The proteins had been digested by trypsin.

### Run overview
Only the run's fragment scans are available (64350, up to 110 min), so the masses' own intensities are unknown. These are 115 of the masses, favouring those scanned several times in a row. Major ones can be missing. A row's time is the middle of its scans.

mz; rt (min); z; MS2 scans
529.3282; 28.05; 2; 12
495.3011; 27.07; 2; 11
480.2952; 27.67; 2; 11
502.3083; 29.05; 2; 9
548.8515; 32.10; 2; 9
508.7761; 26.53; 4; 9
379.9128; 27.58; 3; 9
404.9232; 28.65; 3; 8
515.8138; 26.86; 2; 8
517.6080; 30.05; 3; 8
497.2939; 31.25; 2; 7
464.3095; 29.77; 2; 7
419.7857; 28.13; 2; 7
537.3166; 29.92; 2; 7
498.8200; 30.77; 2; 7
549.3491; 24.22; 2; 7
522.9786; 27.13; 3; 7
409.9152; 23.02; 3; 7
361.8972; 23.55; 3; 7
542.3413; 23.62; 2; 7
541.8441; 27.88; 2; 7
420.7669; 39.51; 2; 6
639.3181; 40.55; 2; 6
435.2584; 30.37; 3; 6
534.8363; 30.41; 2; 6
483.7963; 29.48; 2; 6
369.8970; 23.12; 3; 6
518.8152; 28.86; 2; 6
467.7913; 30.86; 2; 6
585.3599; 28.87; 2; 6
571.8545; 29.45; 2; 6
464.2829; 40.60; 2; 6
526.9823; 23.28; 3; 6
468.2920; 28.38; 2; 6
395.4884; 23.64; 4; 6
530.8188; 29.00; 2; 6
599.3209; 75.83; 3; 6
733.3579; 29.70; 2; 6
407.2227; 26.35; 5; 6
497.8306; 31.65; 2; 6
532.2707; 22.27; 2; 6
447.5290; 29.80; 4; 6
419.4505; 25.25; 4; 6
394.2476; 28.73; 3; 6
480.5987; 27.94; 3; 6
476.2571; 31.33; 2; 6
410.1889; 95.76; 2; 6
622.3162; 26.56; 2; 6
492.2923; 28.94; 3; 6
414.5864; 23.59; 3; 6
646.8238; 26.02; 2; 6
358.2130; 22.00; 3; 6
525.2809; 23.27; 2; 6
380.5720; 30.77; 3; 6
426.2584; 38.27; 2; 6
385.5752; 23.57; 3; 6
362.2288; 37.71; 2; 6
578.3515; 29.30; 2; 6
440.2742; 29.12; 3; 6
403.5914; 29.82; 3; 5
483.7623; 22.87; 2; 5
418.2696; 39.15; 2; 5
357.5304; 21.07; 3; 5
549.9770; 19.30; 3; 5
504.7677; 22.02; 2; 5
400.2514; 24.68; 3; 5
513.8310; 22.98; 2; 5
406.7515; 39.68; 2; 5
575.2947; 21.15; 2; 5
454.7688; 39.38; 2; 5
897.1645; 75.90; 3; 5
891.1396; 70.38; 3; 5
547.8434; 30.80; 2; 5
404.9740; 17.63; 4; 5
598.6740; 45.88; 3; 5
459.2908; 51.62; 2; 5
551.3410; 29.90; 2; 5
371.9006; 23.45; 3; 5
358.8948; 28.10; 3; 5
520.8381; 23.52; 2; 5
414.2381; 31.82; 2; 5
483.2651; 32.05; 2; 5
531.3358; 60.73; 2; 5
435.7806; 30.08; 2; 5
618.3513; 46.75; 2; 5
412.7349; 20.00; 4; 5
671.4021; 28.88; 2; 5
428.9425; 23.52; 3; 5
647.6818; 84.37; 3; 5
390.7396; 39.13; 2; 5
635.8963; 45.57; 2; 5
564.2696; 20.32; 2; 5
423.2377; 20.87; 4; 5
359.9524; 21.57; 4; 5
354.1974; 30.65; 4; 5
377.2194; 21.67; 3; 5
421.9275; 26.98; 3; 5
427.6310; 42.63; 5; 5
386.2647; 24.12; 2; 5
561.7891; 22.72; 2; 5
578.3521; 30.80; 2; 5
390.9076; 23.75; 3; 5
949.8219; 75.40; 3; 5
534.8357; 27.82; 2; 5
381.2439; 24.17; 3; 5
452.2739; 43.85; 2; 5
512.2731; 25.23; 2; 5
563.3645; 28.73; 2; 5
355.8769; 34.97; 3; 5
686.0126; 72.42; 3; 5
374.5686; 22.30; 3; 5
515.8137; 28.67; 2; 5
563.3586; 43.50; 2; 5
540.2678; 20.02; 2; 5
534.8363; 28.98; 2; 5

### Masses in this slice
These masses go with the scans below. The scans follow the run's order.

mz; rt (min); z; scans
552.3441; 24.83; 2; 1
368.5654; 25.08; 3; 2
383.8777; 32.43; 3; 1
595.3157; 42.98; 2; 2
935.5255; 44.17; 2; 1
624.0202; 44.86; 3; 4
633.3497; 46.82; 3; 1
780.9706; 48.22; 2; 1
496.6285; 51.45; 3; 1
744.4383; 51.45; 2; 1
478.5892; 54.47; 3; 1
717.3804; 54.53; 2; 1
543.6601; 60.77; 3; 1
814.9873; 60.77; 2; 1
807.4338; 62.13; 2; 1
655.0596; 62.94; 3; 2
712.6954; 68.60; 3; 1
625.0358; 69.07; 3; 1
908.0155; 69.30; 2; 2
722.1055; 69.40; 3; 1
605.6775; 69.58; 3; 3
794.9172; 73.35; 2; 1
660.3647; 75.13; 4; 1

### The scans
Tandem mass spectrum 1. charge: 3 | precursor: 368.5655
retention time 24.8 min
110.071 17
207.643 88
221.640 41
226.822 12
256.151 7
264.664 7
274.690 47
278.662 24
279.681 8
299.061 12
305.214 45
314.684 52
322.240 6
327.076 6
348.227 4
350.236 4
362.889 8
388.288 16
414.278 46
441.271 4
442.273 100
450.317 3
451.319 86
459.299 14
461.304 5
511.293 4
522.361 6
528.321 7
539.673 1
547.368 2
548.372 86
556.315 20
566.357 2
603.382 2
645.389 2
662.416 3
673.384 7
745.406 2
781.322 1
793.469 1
Peptide candidates:
#1 [Acetyl]-MIIGVPK[TMTpro], favoured, 80%
Explained peaks:
y2 2+: 274.690
tag ion: 305.214
parent-NH3 3+: 362.889
y1: 451.319
a5: 528.321
y2: 548.372
b5: 556.315

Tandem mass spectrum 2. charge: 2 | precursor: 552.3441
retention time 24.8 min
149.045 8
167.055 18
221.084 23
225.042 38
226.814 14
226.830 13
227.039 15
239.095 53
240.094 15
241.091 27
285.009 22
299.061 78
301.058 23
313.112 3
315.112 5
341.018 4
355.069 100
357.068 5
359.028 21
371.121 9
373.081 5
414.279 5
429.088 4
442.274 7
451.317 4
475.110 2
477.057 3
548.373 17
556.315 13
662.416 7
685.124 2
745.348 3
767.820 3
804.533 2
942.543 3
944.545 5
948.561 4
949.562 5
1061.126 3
Peptide candidates:
#1 [Acetyl]-MIIGVPK[TMTpro], probable, 90%
Explained peaks:
y1: 451.317
y2: 548.373
b5: 556.315

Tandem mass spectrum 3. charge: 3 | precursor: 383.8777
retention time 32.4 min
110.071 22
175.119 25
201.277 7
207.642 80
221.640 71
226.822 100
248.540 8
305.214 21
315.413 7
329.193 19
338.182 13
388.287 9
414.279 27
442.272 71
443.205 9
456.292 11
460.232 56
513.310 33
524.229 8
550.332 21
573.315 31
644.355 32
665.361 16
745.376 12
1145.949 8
Peptide candidates:
#1 [TMTpro]-HALMAM[Oxidation]R, uncertain, 55%
#2 [TMTpro]-HALM[Oxidation]AMR, uncertain, 40%
Too few site-determining ions to place the modification firmly.
Explained peaks for the leading candidate:
imm(H): 110.071
y1: 175.119
b1 2+: 221.640
tag ion: 305.214
y3-CH4SO: 329.193
a1: 414.279
b1: 442.272
y4-CH4SO: 460.232
b2: 513.310
y4: 524.229
y5-CH4SO: 573.315
y6-CH4SO: 644.355

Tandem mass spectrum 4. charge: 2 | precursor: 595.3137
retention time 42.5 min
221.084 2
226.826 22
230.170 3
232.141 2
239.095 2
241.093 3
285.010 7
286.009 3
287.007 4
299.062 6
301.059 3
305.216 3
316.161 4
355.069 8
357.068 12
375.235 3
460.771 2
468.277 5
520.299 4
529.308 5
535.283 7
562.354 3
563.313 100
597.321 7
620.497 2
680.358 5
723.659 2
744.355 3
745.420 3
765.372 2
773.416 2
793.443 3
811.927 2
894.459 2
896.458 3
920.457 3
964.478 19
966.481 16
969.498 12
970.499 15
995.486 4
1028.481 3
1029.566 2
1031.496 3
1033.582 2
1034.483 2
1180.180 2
Peptide candidates:
#1 [TMTpro]-YEM[Oxidation]ITGR, probable, 90%
Explained peaks:
y2: 232.141
tag ion: 305.216
y3-NH3: 316.161
b1: 468.277
y5-CH4SO: 529.308
parent-CH4SO 2+: 563.313
b2: 597.321
b3-CH4SO: 680.358
b3: 744.355
b4-CH4SO: 793.443

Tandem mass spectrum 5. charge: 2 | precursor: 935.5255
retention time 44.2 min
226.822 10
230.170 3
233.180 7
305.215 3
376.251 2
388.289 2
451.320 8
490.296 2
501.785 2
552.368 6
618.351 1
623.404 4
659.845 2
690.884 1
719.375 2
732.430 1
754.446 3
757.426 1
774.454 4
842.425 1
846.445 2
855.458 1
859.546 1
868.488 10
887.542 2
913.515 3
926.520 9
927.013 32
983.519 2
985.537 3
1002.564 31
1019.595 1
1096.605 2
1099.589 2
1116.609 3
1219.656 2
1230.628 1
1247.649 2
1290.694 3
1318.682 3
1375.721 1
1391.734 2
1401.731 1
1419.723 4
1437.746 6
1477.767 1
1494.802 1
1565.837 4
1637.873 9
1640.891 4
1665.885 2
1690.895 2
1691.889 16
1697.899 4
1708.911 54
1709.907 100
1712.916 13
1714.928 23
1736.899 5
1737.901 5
Peptide candidates:
#1 [TMTpro]-ANQRLDNMATK[TMTpro], secure, 99%
Explained peaks:
tag ion: 305.215
b1: 376.251
y1: 451.320
b2: 490.296
b6 2+: 501.785
y2: 552.368
b3: 618.351
y3: 623.404
b9 2+: 659.845
y9 2+: 690.884
y4: 754.446
b4-NH3: 757.426
b4: 774.454
a5: 859.546
y5: 868.488
b5: 887.542
parent-H2O 2+: 926.520
parent-NH3 2+: 927.013
y6: 983.519
b6-NH3: 985.537
b6: 1002.564
y7: 1096.605
b7-NH3: 1099.589
b7: 1116.609
a8: 1219.656
b8-NH3: 1230.628
b8: 1247.649
a9: 1290.694
b9: 1318.682
a10: 1391.734
b10-H2O: 1401.731
b10: 1419.723
y10-NH3: 1477.767
y10: 1494.802

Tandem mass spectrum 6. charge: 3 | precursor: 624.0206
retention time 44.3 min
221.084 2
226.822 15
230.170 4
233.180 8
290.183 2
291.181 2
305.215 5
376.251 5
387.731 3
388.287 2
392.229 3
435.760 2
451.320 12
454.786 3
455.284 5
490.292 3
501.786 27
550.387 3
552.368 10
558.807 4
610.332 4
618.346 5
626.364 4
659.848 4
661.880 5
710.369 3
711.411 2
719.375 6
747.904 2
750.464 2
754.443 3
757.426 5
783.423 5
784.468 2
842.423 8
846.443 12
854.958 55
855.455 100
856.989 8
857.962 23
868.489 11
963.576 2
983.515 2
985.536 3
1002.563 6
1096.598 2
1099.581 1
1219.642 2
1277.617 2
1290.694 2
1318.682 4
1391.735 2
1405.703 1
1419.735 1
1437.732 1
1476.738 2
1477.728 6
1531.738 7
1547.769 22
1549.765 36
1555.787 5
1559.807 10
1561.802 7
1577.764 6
The same neutral mass as scan 5, in a different charge state and at about the same time. Recurring here: that scan's b9 2+, b10, y1, y2, y4, y5, y6 and y7.
Peptide candidates:
#1 [TMTpro]-ANQRLDNMATK[TMTpro], secure, 99%
Explained peaks:
tag ion: 305.215
b1: 376.251
b4 2+: 387.731
b5-NH3 2+: 435.760
y1: 451.320
b2: 490.292
b6 2+: 501.786
y2: 552.368
b7 2+: 558.807
b3: 618.346
b9 2+: 659.848
b10 2+: 710.369
y10 2+: 747.904
y4: 754.443
b4-NH3: 757.426
y5: 868.489
y6: 983.515
b6-NH3: 985.536
b6: 1002.563
y7: 1096.598
b7-NH3: 1099.581
a9: 1290.694
b9: 1318.682
a10: 1391.735
b10: 1419.735

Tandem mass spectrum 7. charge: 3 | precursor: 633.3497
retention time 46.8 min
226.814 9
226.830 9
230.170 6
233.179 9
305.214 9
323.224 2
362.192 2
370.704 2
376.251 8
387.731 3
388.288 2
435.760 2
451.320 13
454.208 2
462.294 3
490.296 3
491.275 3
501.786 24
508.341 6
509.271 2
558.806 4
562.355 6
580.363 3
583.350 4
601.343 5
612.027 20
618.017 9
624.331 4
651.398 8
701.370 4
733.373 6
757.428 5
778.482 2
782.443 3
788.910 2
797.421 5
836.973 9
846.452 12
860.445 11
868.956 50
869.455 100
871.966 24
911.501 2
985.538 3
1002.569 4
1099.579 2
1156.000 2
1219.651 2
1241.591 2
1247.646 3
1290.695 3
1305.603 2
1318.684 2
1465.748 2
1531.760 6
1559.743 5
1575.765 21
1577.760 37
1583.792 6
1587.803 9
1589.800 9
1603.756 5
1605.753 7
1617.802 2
Relative to scan 6, the neutral mass is about 27.99 Da heavier. The peaks in common include that scan's b1, b2, b4 2+, b6, b6 2+, b7 2+, b9 and y1. Shifted by that mass: scan 6's y2 to 580.363, y4 to 782.443.
Peptide candidates:
#1 [TMTpro]-ANQRLDNMAT[Formyl]K[TMTpro], probable, 90%
Explained peaks:
tag ion: 305.214
b1: 376.251
b4 2+: 387.731
b5-NH3 2+: 435.760
y1: 451.320
b2: 490.296
b6 2+: 501.786
b7 2+: 558.806
y2-H2O: 562.355
y2: 580.363
b8 2+: 624.331
y3: 651.398
b4-NH3: 757.428
y4: 782.443
b6-NH3: 985.538
b6: 1002.569
b7-NH3: 1099.579
a8: 1219.651
b8: 1247.646
a9: 1290.695
b9: 1318.684

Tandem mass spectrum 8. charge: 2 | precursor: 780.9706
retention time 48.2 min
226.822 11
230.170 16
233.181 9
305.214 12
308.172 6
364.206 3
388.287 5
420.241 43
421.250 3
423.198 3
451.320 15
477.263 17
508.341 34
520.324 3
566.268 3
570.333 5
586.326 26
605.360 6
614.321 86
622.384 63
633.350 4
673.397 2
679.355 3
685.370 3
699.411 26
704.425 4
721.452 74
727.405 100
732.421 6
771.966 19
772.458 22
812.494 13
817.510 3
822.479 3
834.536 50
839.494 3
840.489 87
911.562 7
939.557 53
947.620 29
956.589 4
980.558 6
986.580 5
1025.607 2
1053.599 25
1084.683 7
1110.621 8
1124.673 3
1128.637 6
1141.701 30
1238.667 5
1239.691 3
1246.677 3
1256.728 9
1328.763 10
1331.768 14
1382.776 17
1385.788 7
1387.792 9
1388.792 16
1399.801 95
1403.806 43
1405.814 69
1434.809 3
Peptide candidates:
#1 [TMTpro]-DGHLIVNGK[TMTpro], secure, 99%
Explained peaks:
tag ion: 305.214
GHL internal: 308.172
b4 2+: 364.206
b1: 420.241
y1: 451.320
b2: 477.263
y2: 508.341
a3: 586.326
y3-NH3: 605.360
b3: 614.321
y3: 622.384
a4: 699.411
y4-NH3: 704.425
y4: 721.452
b4: 727.405
parent-H2O 2+: 771.966
parent-NH3 2+: 772.458
a5: 812.494
y5-NH3: 817.510
b5-H2O: 822.479
y5: 834.536
b5: 840.489
a6: 911.562
b6: 939.557
y6: 947.620
a7: 1025.607
b7: 1053.599
y7: 1084.683
b8: 1110.621
y8-NH3: 1124.673
y8: 1141.701

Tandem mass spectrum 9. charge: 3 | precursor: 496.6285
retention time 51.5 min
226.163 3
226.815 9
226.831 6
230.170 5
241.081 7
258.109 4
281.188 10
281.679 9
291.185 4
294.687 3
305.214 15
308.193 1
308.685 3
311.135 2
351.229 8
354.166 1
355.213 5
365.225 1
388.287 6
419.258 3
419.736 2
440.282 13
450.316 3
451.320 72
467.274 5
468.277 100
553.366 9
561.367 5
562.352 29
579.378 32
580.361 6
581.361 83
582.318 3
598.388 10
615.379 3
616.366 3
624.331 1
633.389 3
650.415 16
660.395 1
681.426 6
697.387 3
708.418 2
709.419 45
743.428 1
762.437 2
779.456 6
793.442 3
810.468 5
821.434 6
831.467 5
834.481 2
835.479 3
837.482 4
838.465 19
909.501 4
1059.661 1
Peptide candidates:
#1 [TMTpro]-YLQEAQK[TMTpro], secure, 99%
Explained peaks:
y1 2+: 226.163
QE internal: 258.109
y2-NH3 2+: 281.679
tag ion: 305.214
a1: 440.282
y1: 451.320
b1: 468.277
a2: 553.366
y2-H2O: 561.367
y2-NH3: 562.352
y2: 579.378
b2: 581.361
y3-NH3: 633.389
y3: 650.415
a3: 681.426
b3: 709.419
y4-NH3: 762.437
y4: 779.456
a4: 810.468
b4-NH3: 821.434
b4: 838.465
b5: 909.501

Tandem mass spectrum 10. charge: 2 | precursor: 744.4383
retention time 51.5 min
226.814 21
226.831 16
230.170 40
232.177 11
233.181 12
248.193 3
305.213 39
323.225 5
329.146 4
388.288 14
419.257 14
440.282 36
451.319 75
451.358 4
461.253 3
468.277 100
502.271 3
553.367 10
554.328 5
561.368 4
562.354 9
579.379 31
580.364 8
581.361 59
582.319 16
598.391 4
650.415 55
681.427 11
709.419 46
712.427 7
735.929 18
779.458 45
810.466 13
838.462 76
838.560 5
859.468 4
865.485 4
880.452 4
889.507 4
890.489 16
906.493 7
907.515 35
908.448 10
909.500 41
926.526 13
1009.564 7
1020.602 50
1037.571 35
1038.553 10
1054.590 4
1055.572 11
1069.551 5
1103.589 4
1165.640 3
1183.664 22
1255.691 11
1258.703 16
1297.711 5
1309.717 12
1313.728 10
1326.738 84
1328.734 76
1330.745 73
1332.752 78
Same neutral mass as scan 9, at another charge and at about the same time. Shared peaks include scan 9's b2, b3, b4, b5, y1, y2, y3 and y4.
Peptide candidates:
#1 [TMTpro]-YLQEAQK[TMTpro], secure, 99%
Explained peaks:
tag ion: 305.213
QEA internal: 329.146
a1: 440.282
y1: 451.319
b1: 468.277
a2: 553.367
y2-H2O: 561.368
y2-NH3: 562.354
y2: 579.379
b2: 581.361
y3: 650.415
a3: 681.427
b3: 709.419
parent-NH3 2+: 735.929
y4: 779.458
a4: 810.466
b4: 838.462
y5-H2O: 889.507
y5-NH3: 890.489
y5: 907.515
b5: 909.500
y6: 1020.602

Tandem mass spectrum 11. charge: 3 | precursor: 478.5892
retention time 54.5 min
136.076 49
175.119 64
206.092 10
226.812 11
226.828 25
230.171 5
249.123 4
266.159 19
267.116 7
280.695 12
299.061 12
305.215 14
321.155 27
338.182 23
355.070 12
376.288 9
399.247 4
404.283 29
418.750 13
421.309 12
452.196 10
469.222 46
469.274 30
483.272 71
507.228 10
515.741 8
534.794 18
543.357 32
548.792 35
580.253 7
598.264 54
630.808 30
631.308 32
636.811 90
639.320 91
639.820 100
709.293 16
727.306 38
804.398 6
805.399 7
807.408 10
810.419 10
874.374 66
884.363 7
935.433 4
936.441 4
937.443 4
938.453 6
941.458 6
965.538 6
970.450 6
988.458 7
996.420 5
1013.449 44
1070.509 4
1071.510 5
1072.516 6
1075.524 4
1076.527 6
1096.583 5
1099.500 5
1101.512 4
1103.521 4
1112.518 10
Peptide candidates:
#1 [TMTpro]-VRFEEMYR, secure, 99%
Explained peaks:
imm(Y): 136.076
y1: 175.119
b2 2+: 280.695
tag ion: 305.215
y2-NH3: 321.155
y2: 338.182
a1: 376.288
b1: 404.283
b4 2+: 418.750
y3-NH3: 452.196
y3: 469.222
b5 2+: 483.272
y7-NH3 2+: 507.228
y7 2+: 515.741
b2-NH3: 543.357
b6 2+: 548.792
y4-H2O: 580.253
y4: 598.264
y5-H2O: 709.293
y5: 727.306
y6: 874.374
b5: 965.538
y7-NH3: 1013.449
b6: 1096.583

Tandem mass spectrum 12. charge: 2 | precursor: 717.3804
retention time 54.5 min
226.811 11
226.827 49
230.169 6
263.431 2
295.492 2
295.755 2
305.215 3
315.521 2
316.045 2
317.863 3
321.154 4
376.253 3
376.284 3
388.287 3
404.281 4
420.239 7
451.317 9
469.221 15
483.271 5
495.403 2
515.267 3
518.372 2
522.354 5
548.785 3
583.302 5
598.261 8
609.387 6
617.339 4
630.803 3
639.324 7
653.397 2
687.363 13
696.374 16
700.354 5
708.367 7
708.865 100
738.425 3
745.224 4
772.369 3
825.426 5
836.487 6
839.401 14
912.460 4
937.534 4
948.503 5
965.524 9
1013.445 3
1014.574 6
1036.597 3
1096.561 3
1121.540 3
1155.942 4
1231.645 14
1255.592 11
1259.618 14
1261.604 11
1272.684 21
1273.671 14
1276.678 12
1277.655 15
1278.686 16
The same neutral mass as scan 11, at another charge and at about the same time. Recurring here: that scan's b1, b5, b5 2+, b6, b6 2+, y3 and y4.
Peptide candidates:
#1 [TMTpro]-VRFEEMYR, probable, 95%
Explained peaks:
y2-NH3: 321.154
a1: 376.284
b1: 404.281
y3: 469.221
b5 2+: 483.271
b6 2+: 548.785
y4: 598.261
parent-H2O 2+: 708.367
parent-NH3 2+: 708.865
b4: 836.487
a5: 937.534
b5-NH3: 948.503
b5: 965.524
y7-NH3: 1013.445
b6: 1096.561
b7: 1259.618

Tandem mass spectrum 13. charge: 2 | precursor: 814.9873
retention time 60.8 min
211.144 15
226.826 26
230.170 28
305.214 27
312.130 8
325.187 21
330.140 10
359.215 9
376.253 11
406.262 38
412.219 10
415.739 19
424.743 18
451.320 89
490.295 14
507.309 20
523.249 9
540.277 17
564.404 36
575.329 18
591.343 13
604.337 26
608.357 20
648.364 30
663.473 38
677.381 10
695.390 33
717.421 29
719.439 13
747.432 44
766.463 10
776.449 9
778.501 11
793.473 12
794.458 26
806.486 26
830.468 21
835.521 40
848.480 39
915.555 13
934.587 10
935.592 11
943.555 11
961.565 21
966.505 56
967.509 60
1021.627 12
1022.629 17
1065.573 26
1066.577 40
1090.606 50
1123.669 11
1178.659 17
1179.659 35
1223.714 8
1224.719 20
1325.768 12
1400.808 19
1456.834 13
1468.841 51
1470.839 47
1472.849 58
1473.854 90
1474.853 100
Peptide candidates:
#1 [TMTpro]-TTTSVGDVLK[TMTpro], secure, 99%
Explained peaks:
tag ion: 305.214
b1: 406.262
y1: 451.320
b2: 507.309
y2: 564.404
b3: 608.357
y3: 663.473
b4-H2O: 677.381
b4: 695.390
a5: 766.463
b5-H2O: 776.449
y4: 778.501
b5: 794.458
y5: 835.521
y6: 934.587
y6 13C: 935.592
b7: 966.505
b7 13C: 967.509
y7: 1021.627
b8: 1065.573
b9: 1178.659
y9: 1223.714

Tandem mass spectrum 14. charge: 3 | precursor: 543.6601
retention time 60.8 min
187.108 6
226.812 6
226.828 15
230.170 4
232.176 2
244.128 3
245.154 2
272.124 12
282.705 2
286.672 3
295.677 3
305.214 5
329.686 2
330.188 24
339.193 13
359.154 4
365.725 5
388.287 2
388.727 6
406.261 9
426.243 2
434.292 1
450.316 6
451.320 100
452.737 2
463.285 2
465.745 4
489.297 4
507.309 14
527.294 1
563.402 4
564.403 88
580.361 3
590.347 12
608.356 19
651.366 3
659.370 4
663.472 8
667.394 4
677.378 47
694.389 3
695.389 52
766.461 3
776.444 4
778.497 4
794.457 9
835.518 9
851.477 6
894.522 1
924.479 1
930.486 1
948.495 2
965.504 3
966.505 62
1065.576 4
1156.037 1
Same neutral mass as scan 13, in a different charge state and at about the same time. The peaks in common include that scan's b5, b7, b8, y1, y2, y3, y4 and y5.
Peptide candidates:
#1 [TMTpro]-TTTSVGDVLK[TMTpro], secure, 99%
Explained peaks:
SV internal: 187.108
SVG internal: 244.128
VGD internal: 272.124
y2 2+: 282.705
tag ion: 305.214
SVGD internal: 359.154
b1: 406.261
y1-NH3: 434.292
y1: 451.320
b2-H2O: 489.297
b2: 507.309
y2: 564.403
a3: 580.361
b3-H2O: 590.347
b3: 608.356
y3: 663.472
a4: 667.394
b4-H2O: 677.378
b4: 695.389
a5: 766.461
b5-H2O: 776.444
y4: 778.497
b5: 794.457
y5: 835.518
b6: 851.477
b7-H2O: 948.495
b7: 966.505
b8: 1065.576

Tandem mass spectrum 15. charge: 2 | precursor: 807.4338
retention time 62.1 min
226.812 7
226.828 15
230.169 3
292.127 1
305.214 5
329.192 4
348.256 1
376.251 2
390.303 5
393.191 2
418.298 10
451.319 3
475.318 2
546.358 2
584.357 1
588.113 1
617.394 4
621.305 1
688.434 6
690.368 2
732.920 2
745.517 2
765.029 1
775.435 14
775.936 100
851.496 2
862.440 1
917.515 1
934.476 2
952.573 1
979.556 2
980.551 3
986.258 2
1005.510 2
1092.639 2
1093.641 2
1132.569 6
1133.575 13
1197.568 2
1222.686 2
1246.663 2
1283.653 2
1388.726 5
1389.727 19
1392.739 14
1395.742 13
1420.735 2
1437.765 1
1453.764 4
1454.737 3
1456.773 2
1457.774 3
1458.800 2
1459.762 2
Peptide candidates:
#1 [TMTpro]-IGAAAYQLEAM[Oxidation]R, probable, 90%
Explained peaks:
tag ion: 305.214
y3-CH4SO: 329.192
a1: 390.303
y3: 393.191
b1: 418.298
b2: 475.318
b3: 546.358
b4: 617.394
b5: 688.434
parent-CH4SO 2+: 775.435
b6: 851.496
y7-CH4SO: 862.440
b7: 979.556
b8: 1092.639
b8 13C: 1093.641
y11-CH4SO: 1132.569

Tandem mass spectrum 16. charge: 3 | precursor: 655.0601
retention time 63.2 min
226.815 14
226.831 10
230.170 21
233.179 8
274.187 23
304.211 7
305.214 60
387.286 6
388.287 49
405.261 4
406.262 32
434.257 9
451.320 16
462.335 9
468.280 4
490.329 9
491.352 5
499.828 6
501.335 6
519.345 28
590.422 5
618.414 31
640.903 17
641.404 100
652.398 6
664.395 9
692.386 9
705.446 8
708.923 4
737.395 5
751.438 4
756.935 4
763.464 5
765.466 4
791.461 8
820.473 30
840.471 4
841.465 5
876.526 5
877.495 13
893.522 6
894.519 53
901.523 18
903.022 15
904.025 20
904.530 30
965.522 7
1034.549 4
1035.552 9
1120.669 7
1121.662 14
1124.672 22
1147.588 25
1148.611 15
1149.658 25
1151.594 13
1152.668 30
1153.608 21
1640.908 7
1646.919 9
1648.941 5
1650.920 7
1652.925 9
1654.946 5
Peptide candidates:
#1 [TMTpro]-ELGFVDK[TMTpro]DK[TMTpro], favoured, 70%
#2 [TMTpro]-EPLFSSK[TMTpro]DK[TMTpro], outside chance, 15%
Another sequence also explains some of the peaks.
Explained peaks for the leading candidate:
tag ion: 305.214
a1: 406.262
b1: 434.257
y1: 451.320
y3 2+: 499.828
a2: 519.345
y7 2+: 708.923
b4: 751.438
b8 2+: 756.935
y8 2+: 765.466
b6: 965.522

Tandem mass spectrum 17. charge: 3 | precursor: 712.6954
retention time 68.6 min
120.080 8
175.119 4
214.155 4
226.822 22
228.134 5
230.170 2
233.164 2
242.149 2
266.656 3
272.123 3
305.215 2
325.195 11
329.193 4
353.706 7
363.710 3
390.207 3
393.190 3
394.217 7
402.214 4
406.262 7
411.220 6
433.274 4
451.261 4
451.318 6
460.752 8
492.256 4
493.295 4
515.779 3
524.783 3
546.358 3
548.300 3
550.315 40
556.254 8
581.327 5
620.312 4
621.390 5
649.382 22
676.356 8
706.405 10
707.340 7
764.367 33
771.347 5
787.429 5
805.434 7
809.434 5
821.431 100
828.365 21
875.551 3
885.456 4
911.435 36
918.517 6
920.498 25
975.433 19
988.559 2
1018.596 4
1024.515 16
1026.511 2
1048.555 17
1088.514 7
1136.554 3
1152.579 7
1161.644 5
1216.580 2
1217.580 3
Peptide candidates:
#1 [TMTpro]-TSGVGDVQLFGSQYAM[Oxidation]R, secure, 99%
Explained peaks:
imm(F): 120.080
y1: 175.119
QL-CO internal: 214.155
VQ internal: 228.134
QL internal: 242.149
VGD internal: 272.123
tag ion: 305.215
y3-CH4SO: 329.193
y3: 393.190
b1: 406.262
y4-CH4SO: 492.256
b2: 493.295
b3: 550.315
y4: 556.254
y5-CH4SO: 620.312
a4: 621.390
b4: 649.382
b5: 706.405
y7-CH4SO: 764.367
y6: 771.347
b6: 821.431
y7: 828.365
y8-CH4SO: 911.435
b7: 920.498
y8: 975.433
y9-CH4SO: 1024.515
b8: 1048.555
y9: 1088.514
y10-CH4SO: 1152.579
b9: 1161.644
y10: 1216.580
y10 13C: 1217.580

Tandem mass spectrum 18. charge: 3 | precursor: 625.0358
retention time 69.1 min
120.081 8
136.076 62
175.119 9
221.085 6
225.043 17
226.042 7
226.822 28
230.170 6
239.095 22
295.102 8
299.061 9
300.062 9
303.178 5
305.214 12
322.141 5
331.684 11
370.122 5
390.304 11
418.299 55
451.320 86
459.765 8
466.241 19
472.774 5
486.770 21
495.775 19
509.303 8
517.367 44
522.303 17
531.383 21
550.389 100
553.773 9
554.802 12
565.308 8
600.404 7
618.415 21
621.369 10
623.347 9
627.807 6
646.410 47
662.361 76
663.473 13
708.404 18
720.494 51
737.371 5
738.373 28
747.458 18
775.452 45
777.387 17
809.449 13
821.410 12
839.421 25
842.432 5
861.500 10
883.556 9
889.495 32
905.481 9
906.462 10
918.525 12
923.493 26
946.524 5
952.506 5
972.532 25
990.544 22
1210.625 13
Peptide candidates:
#1 [TMTpro]-IVEENTYGIVK[TMTpro], secure, 99%
Explained peaks:
imm(Y): 136.076
tag ion: 305.214
TYG internal: 322.141
a1: 390.304
b1: 418.299
y1: 451.320
b2: 517.367
y2: 550.389
a3: 618.415
b3: 646.410
y3: 663.473
y4: 720.494
a4: 747.458
b4: 775.452
a5: 861.500
y5: 883.556
b5: 889.495
b6-H2O: 972.532
b6: 990.544
b8: 1210.625
Apparently also in the isolation window: [TMTpro]-GFGGDTLNTSVYIAR, charge 3, m/z 625.67; its peaks: y1 175.119, b2 509.303, y4 522.303, y5 621.369, b4 623.347, y6 708.404, b5 738.373, y7 809.449, b6 839.421, y8 923.493, b7 952.506

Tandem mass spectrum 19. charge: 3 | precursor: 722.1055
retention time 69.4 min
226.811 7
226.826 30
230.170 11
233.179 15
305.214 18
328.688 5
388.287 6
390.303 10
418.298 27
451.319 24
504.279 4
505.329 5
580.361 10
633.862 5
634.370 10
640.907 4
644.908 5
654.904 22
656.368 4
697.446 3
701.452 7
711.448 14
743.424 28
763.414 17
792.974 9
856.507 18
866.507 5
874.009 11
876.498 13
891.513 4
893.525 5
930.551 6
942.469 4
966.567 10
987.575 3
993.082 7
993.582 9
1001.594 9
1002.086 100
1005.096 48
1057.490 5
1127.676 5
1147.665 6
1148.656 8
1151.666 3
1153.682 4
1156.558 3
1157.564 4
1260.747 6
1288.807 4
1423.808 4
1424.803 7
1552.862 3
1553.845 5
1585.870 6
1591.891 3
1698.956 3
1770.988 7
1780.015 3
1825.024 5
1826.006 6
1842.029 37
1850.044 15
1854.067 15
Peptide candidates:
#1 [TMTpro]-ISEEIK[TMTpro]IYEK[TMTpro], secure, 99%
Explained peaks:
tag ion: 305.214
a1: 390.303
b1: 418.298
y1: 451.319
b2: 505.329
y2: 580.361
b3: 634.370
y5 2+: 644.908
b6 2+: 654.904
y6 2+: 701.452
b7 2+: 711.448
y3: 743.424
b4: 763.414
b8 2+: 792.974
y4: 856.507
y9 2+: 874.009
b5: 876.498
y5: 1288.807

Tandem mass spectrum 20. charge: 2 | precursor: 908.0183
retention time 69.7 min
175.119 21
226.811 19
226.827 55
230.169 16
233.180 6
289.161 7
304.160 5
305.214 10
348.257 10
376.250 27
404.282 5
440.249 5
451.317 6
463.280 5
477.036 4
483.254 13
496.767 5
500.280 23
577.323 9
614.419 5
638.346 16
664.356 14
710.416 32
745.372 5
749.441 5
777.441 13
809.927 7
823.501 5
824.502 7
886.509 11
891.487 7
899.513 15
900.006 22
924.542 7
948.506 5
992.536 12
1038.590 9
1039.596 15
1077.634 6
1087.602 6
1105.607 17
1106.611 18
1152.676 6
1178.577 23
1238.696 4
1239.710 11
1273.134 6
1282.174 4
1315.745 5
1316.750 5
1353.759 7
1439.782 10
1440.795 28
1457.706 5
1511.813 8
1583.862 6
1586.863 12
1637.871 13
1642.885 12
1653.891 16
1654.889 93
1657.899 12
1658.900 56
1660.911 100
Peptide candidates:
#1 [TMTpro]-ASNSINTLPLPVER, secure, 99%
Explained peaks:
y1: 175.119
y2: 304.160
tag ion: 305.214
a1: 348.257
b1: 376.250
b2: 463.280
y4-NH3: 483.254
y4: 500.280
b3: 577.323
b4: 664.356
y6: 710.416
a5: 749.441
b5: 777.441
y7: 823.501
b6: 891.487
parent-NH3 2+: 899.513
y8: 924.542
b7: 992.536
y9: 1038.590
b8-H2O: 1087.602
b8: 1105.607
b8 13C: 1106.611
y11: 1238.696
b10: 1315.745
b10 13C: 1316.750
y13: 1439.782

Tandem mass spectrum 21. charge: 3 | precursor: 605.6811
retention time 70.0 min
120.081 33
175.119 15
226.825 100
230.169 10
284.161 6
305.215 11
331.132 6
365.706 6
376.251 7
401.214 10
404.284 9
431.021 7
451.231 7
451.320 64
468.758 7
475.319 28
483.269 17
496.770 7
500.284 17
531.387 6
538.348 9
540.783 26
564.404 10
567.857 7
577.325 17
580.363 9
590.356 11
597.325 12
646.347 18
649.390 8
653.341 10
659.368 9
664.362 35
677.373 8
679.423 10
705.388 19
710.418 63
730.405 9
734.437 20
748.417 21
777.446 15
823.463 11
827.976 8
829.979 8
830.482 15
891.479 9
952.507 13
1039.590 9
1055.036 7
Same neutral mass as scan 20, in a different charge state and at about the same time. Shared peaks include scan 20's b1, b3, b4, b5, b6, y1, y4 and y6.
Peptide candidates:
#1 [TMTpro]-ASNSINTLPLPVER, secure, 99%
Explained peaks:
y1: 175.119
tag ion: 305.215
b1: 376.251
y4: 500.284
b3: 577.325
b4-H2O: 646.347
b4: 664.362
y6: 710.418
b5: 777.446
b6: 891.479

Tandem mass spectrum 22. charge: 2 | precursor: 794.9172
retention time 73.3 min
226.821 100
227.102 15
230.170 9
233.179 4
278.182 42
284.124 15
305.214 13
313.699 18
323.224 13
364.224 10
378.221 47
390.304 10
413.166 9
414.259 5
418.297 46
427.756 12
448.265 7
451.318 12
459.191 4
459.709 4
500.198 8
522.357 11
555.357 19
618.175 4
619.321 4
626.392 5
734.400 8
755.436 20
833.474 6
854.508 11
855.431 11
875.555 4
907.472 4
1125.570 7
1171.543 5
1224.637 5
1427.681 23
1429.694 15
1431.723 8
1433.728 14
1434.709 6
Peptide candidates: not identified

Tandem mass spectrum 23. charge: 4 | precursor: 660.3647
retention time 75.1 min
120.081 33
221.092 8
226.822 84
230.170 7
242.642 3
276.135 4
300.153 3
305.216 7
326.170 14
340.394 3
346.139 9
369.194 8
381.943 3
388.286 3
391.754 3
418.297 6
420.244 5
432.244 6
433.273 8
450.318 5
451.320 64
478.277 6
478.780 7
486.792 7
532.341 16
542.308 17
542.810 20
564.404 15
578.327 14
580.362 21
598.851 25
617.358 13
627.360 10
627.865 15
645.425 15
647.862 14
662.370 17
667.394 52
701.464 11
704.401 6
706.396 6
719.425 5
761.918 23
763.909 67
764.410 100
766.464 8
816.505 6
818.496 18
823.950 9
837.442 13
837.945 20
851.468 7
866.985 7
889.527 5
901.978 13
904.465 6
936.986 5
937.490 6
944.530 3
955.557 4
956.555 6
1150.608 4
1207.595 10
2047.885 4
Peptide candidates:
#1 [TMTpro]-DLSVVHQLGSADFQAVSEK[TMTpro], secure, 99%
Explained peaks:
imm(F): 120.081
FQ internal: 276.135
tag ion: 305.216
b1: 420.244
y1: 451.320
b6 2+: 478.277
b6 2+ 13C: 478.780
b7 2+: 542.308
b7 2+ 13C: 542.810
y2: 580.362
b8 2+: 598.851
b9 2+: 627.360
b9 2+ 13C: 627.865
b10-NH3 2+: 662.370
y3: 667.394
b11 2+: 706.396
b4: 719.425
b12 2+: 763.909
b12 2+ 13C: 764.410
y4: 766.464
b5: 818.496
b13 2+: 837.442
b13 2+ 13C: 837.945
y14-H2O 2+: 901.978
b15 2+: 936.986
b15 2+ 13C: 937.490
b6: 955.557

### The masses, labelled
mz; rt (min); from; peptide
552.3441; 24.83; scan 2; [Acetyl]-MIIGVPK[TMTpro]
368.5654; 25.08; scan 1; [Acetyl]-MIIGVPK[TMTpro] (uncertain)
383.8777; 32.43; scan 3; [TMTpro]-HALMAM[Oxidation]R (site uncertain)
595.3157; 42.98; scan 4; [TMTpro]-YEM[Oxidation]ITGR
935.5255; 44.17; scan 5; [TMTpro]-ANQRLDNMATK[TMTpro]
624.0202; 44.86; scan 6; [TMTpro]-ANQRLDNMATK[TMTpro]
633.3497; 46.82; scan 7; [TMTpro]-ANQRLDNMAT[Formyl]K[TMTpro]
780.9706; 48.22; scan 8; [TMTpro]-DGHLIVNGK[TMTpro]
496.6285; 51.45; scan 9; [TMTpro]-YLQEAQK[TMTpro]
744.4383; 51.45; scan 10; [TMTpro]-YLQEAQK[TMTpro]
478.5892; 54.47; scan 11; [TMTpro]-VRFEEMYR
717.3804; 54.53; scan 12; [TMTpro]-VRFEEMYR
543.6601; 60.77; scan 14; [TMTpro]-TTTSVGDVLK[TMTpro]
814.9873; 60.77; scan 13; [TMTpro]-TTTSVGDVLK[TMTpro]
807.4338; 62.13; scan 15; [TMTpro]-IGAAAYQLEAM[Oxidation]R
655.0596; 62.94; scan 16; [TMTpro]-ELGFVDK[TMTpro]DK[TMTpro] (uncertain)
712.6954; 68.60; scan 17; [TMTpro]-TSGVGDVQLFGSQYAM[Oxidation]R
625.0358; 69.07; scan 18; [TMTpro]-IVEENTYGIVK[TMTpro]
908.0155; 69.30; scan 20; [TMTpro]-ASNSINTLPLPVER
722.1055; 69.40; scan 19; [TMTpro]-ISEEIK[TMTpro]IYEK[TMTpro]
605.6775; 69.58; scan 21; [TMTpro]-ASNSINTLPLPVER
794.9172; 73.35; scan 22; unknown
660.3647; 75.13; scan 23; [TMTpro]-DLSVVHQLGSADFQAVSEK[TMTpro]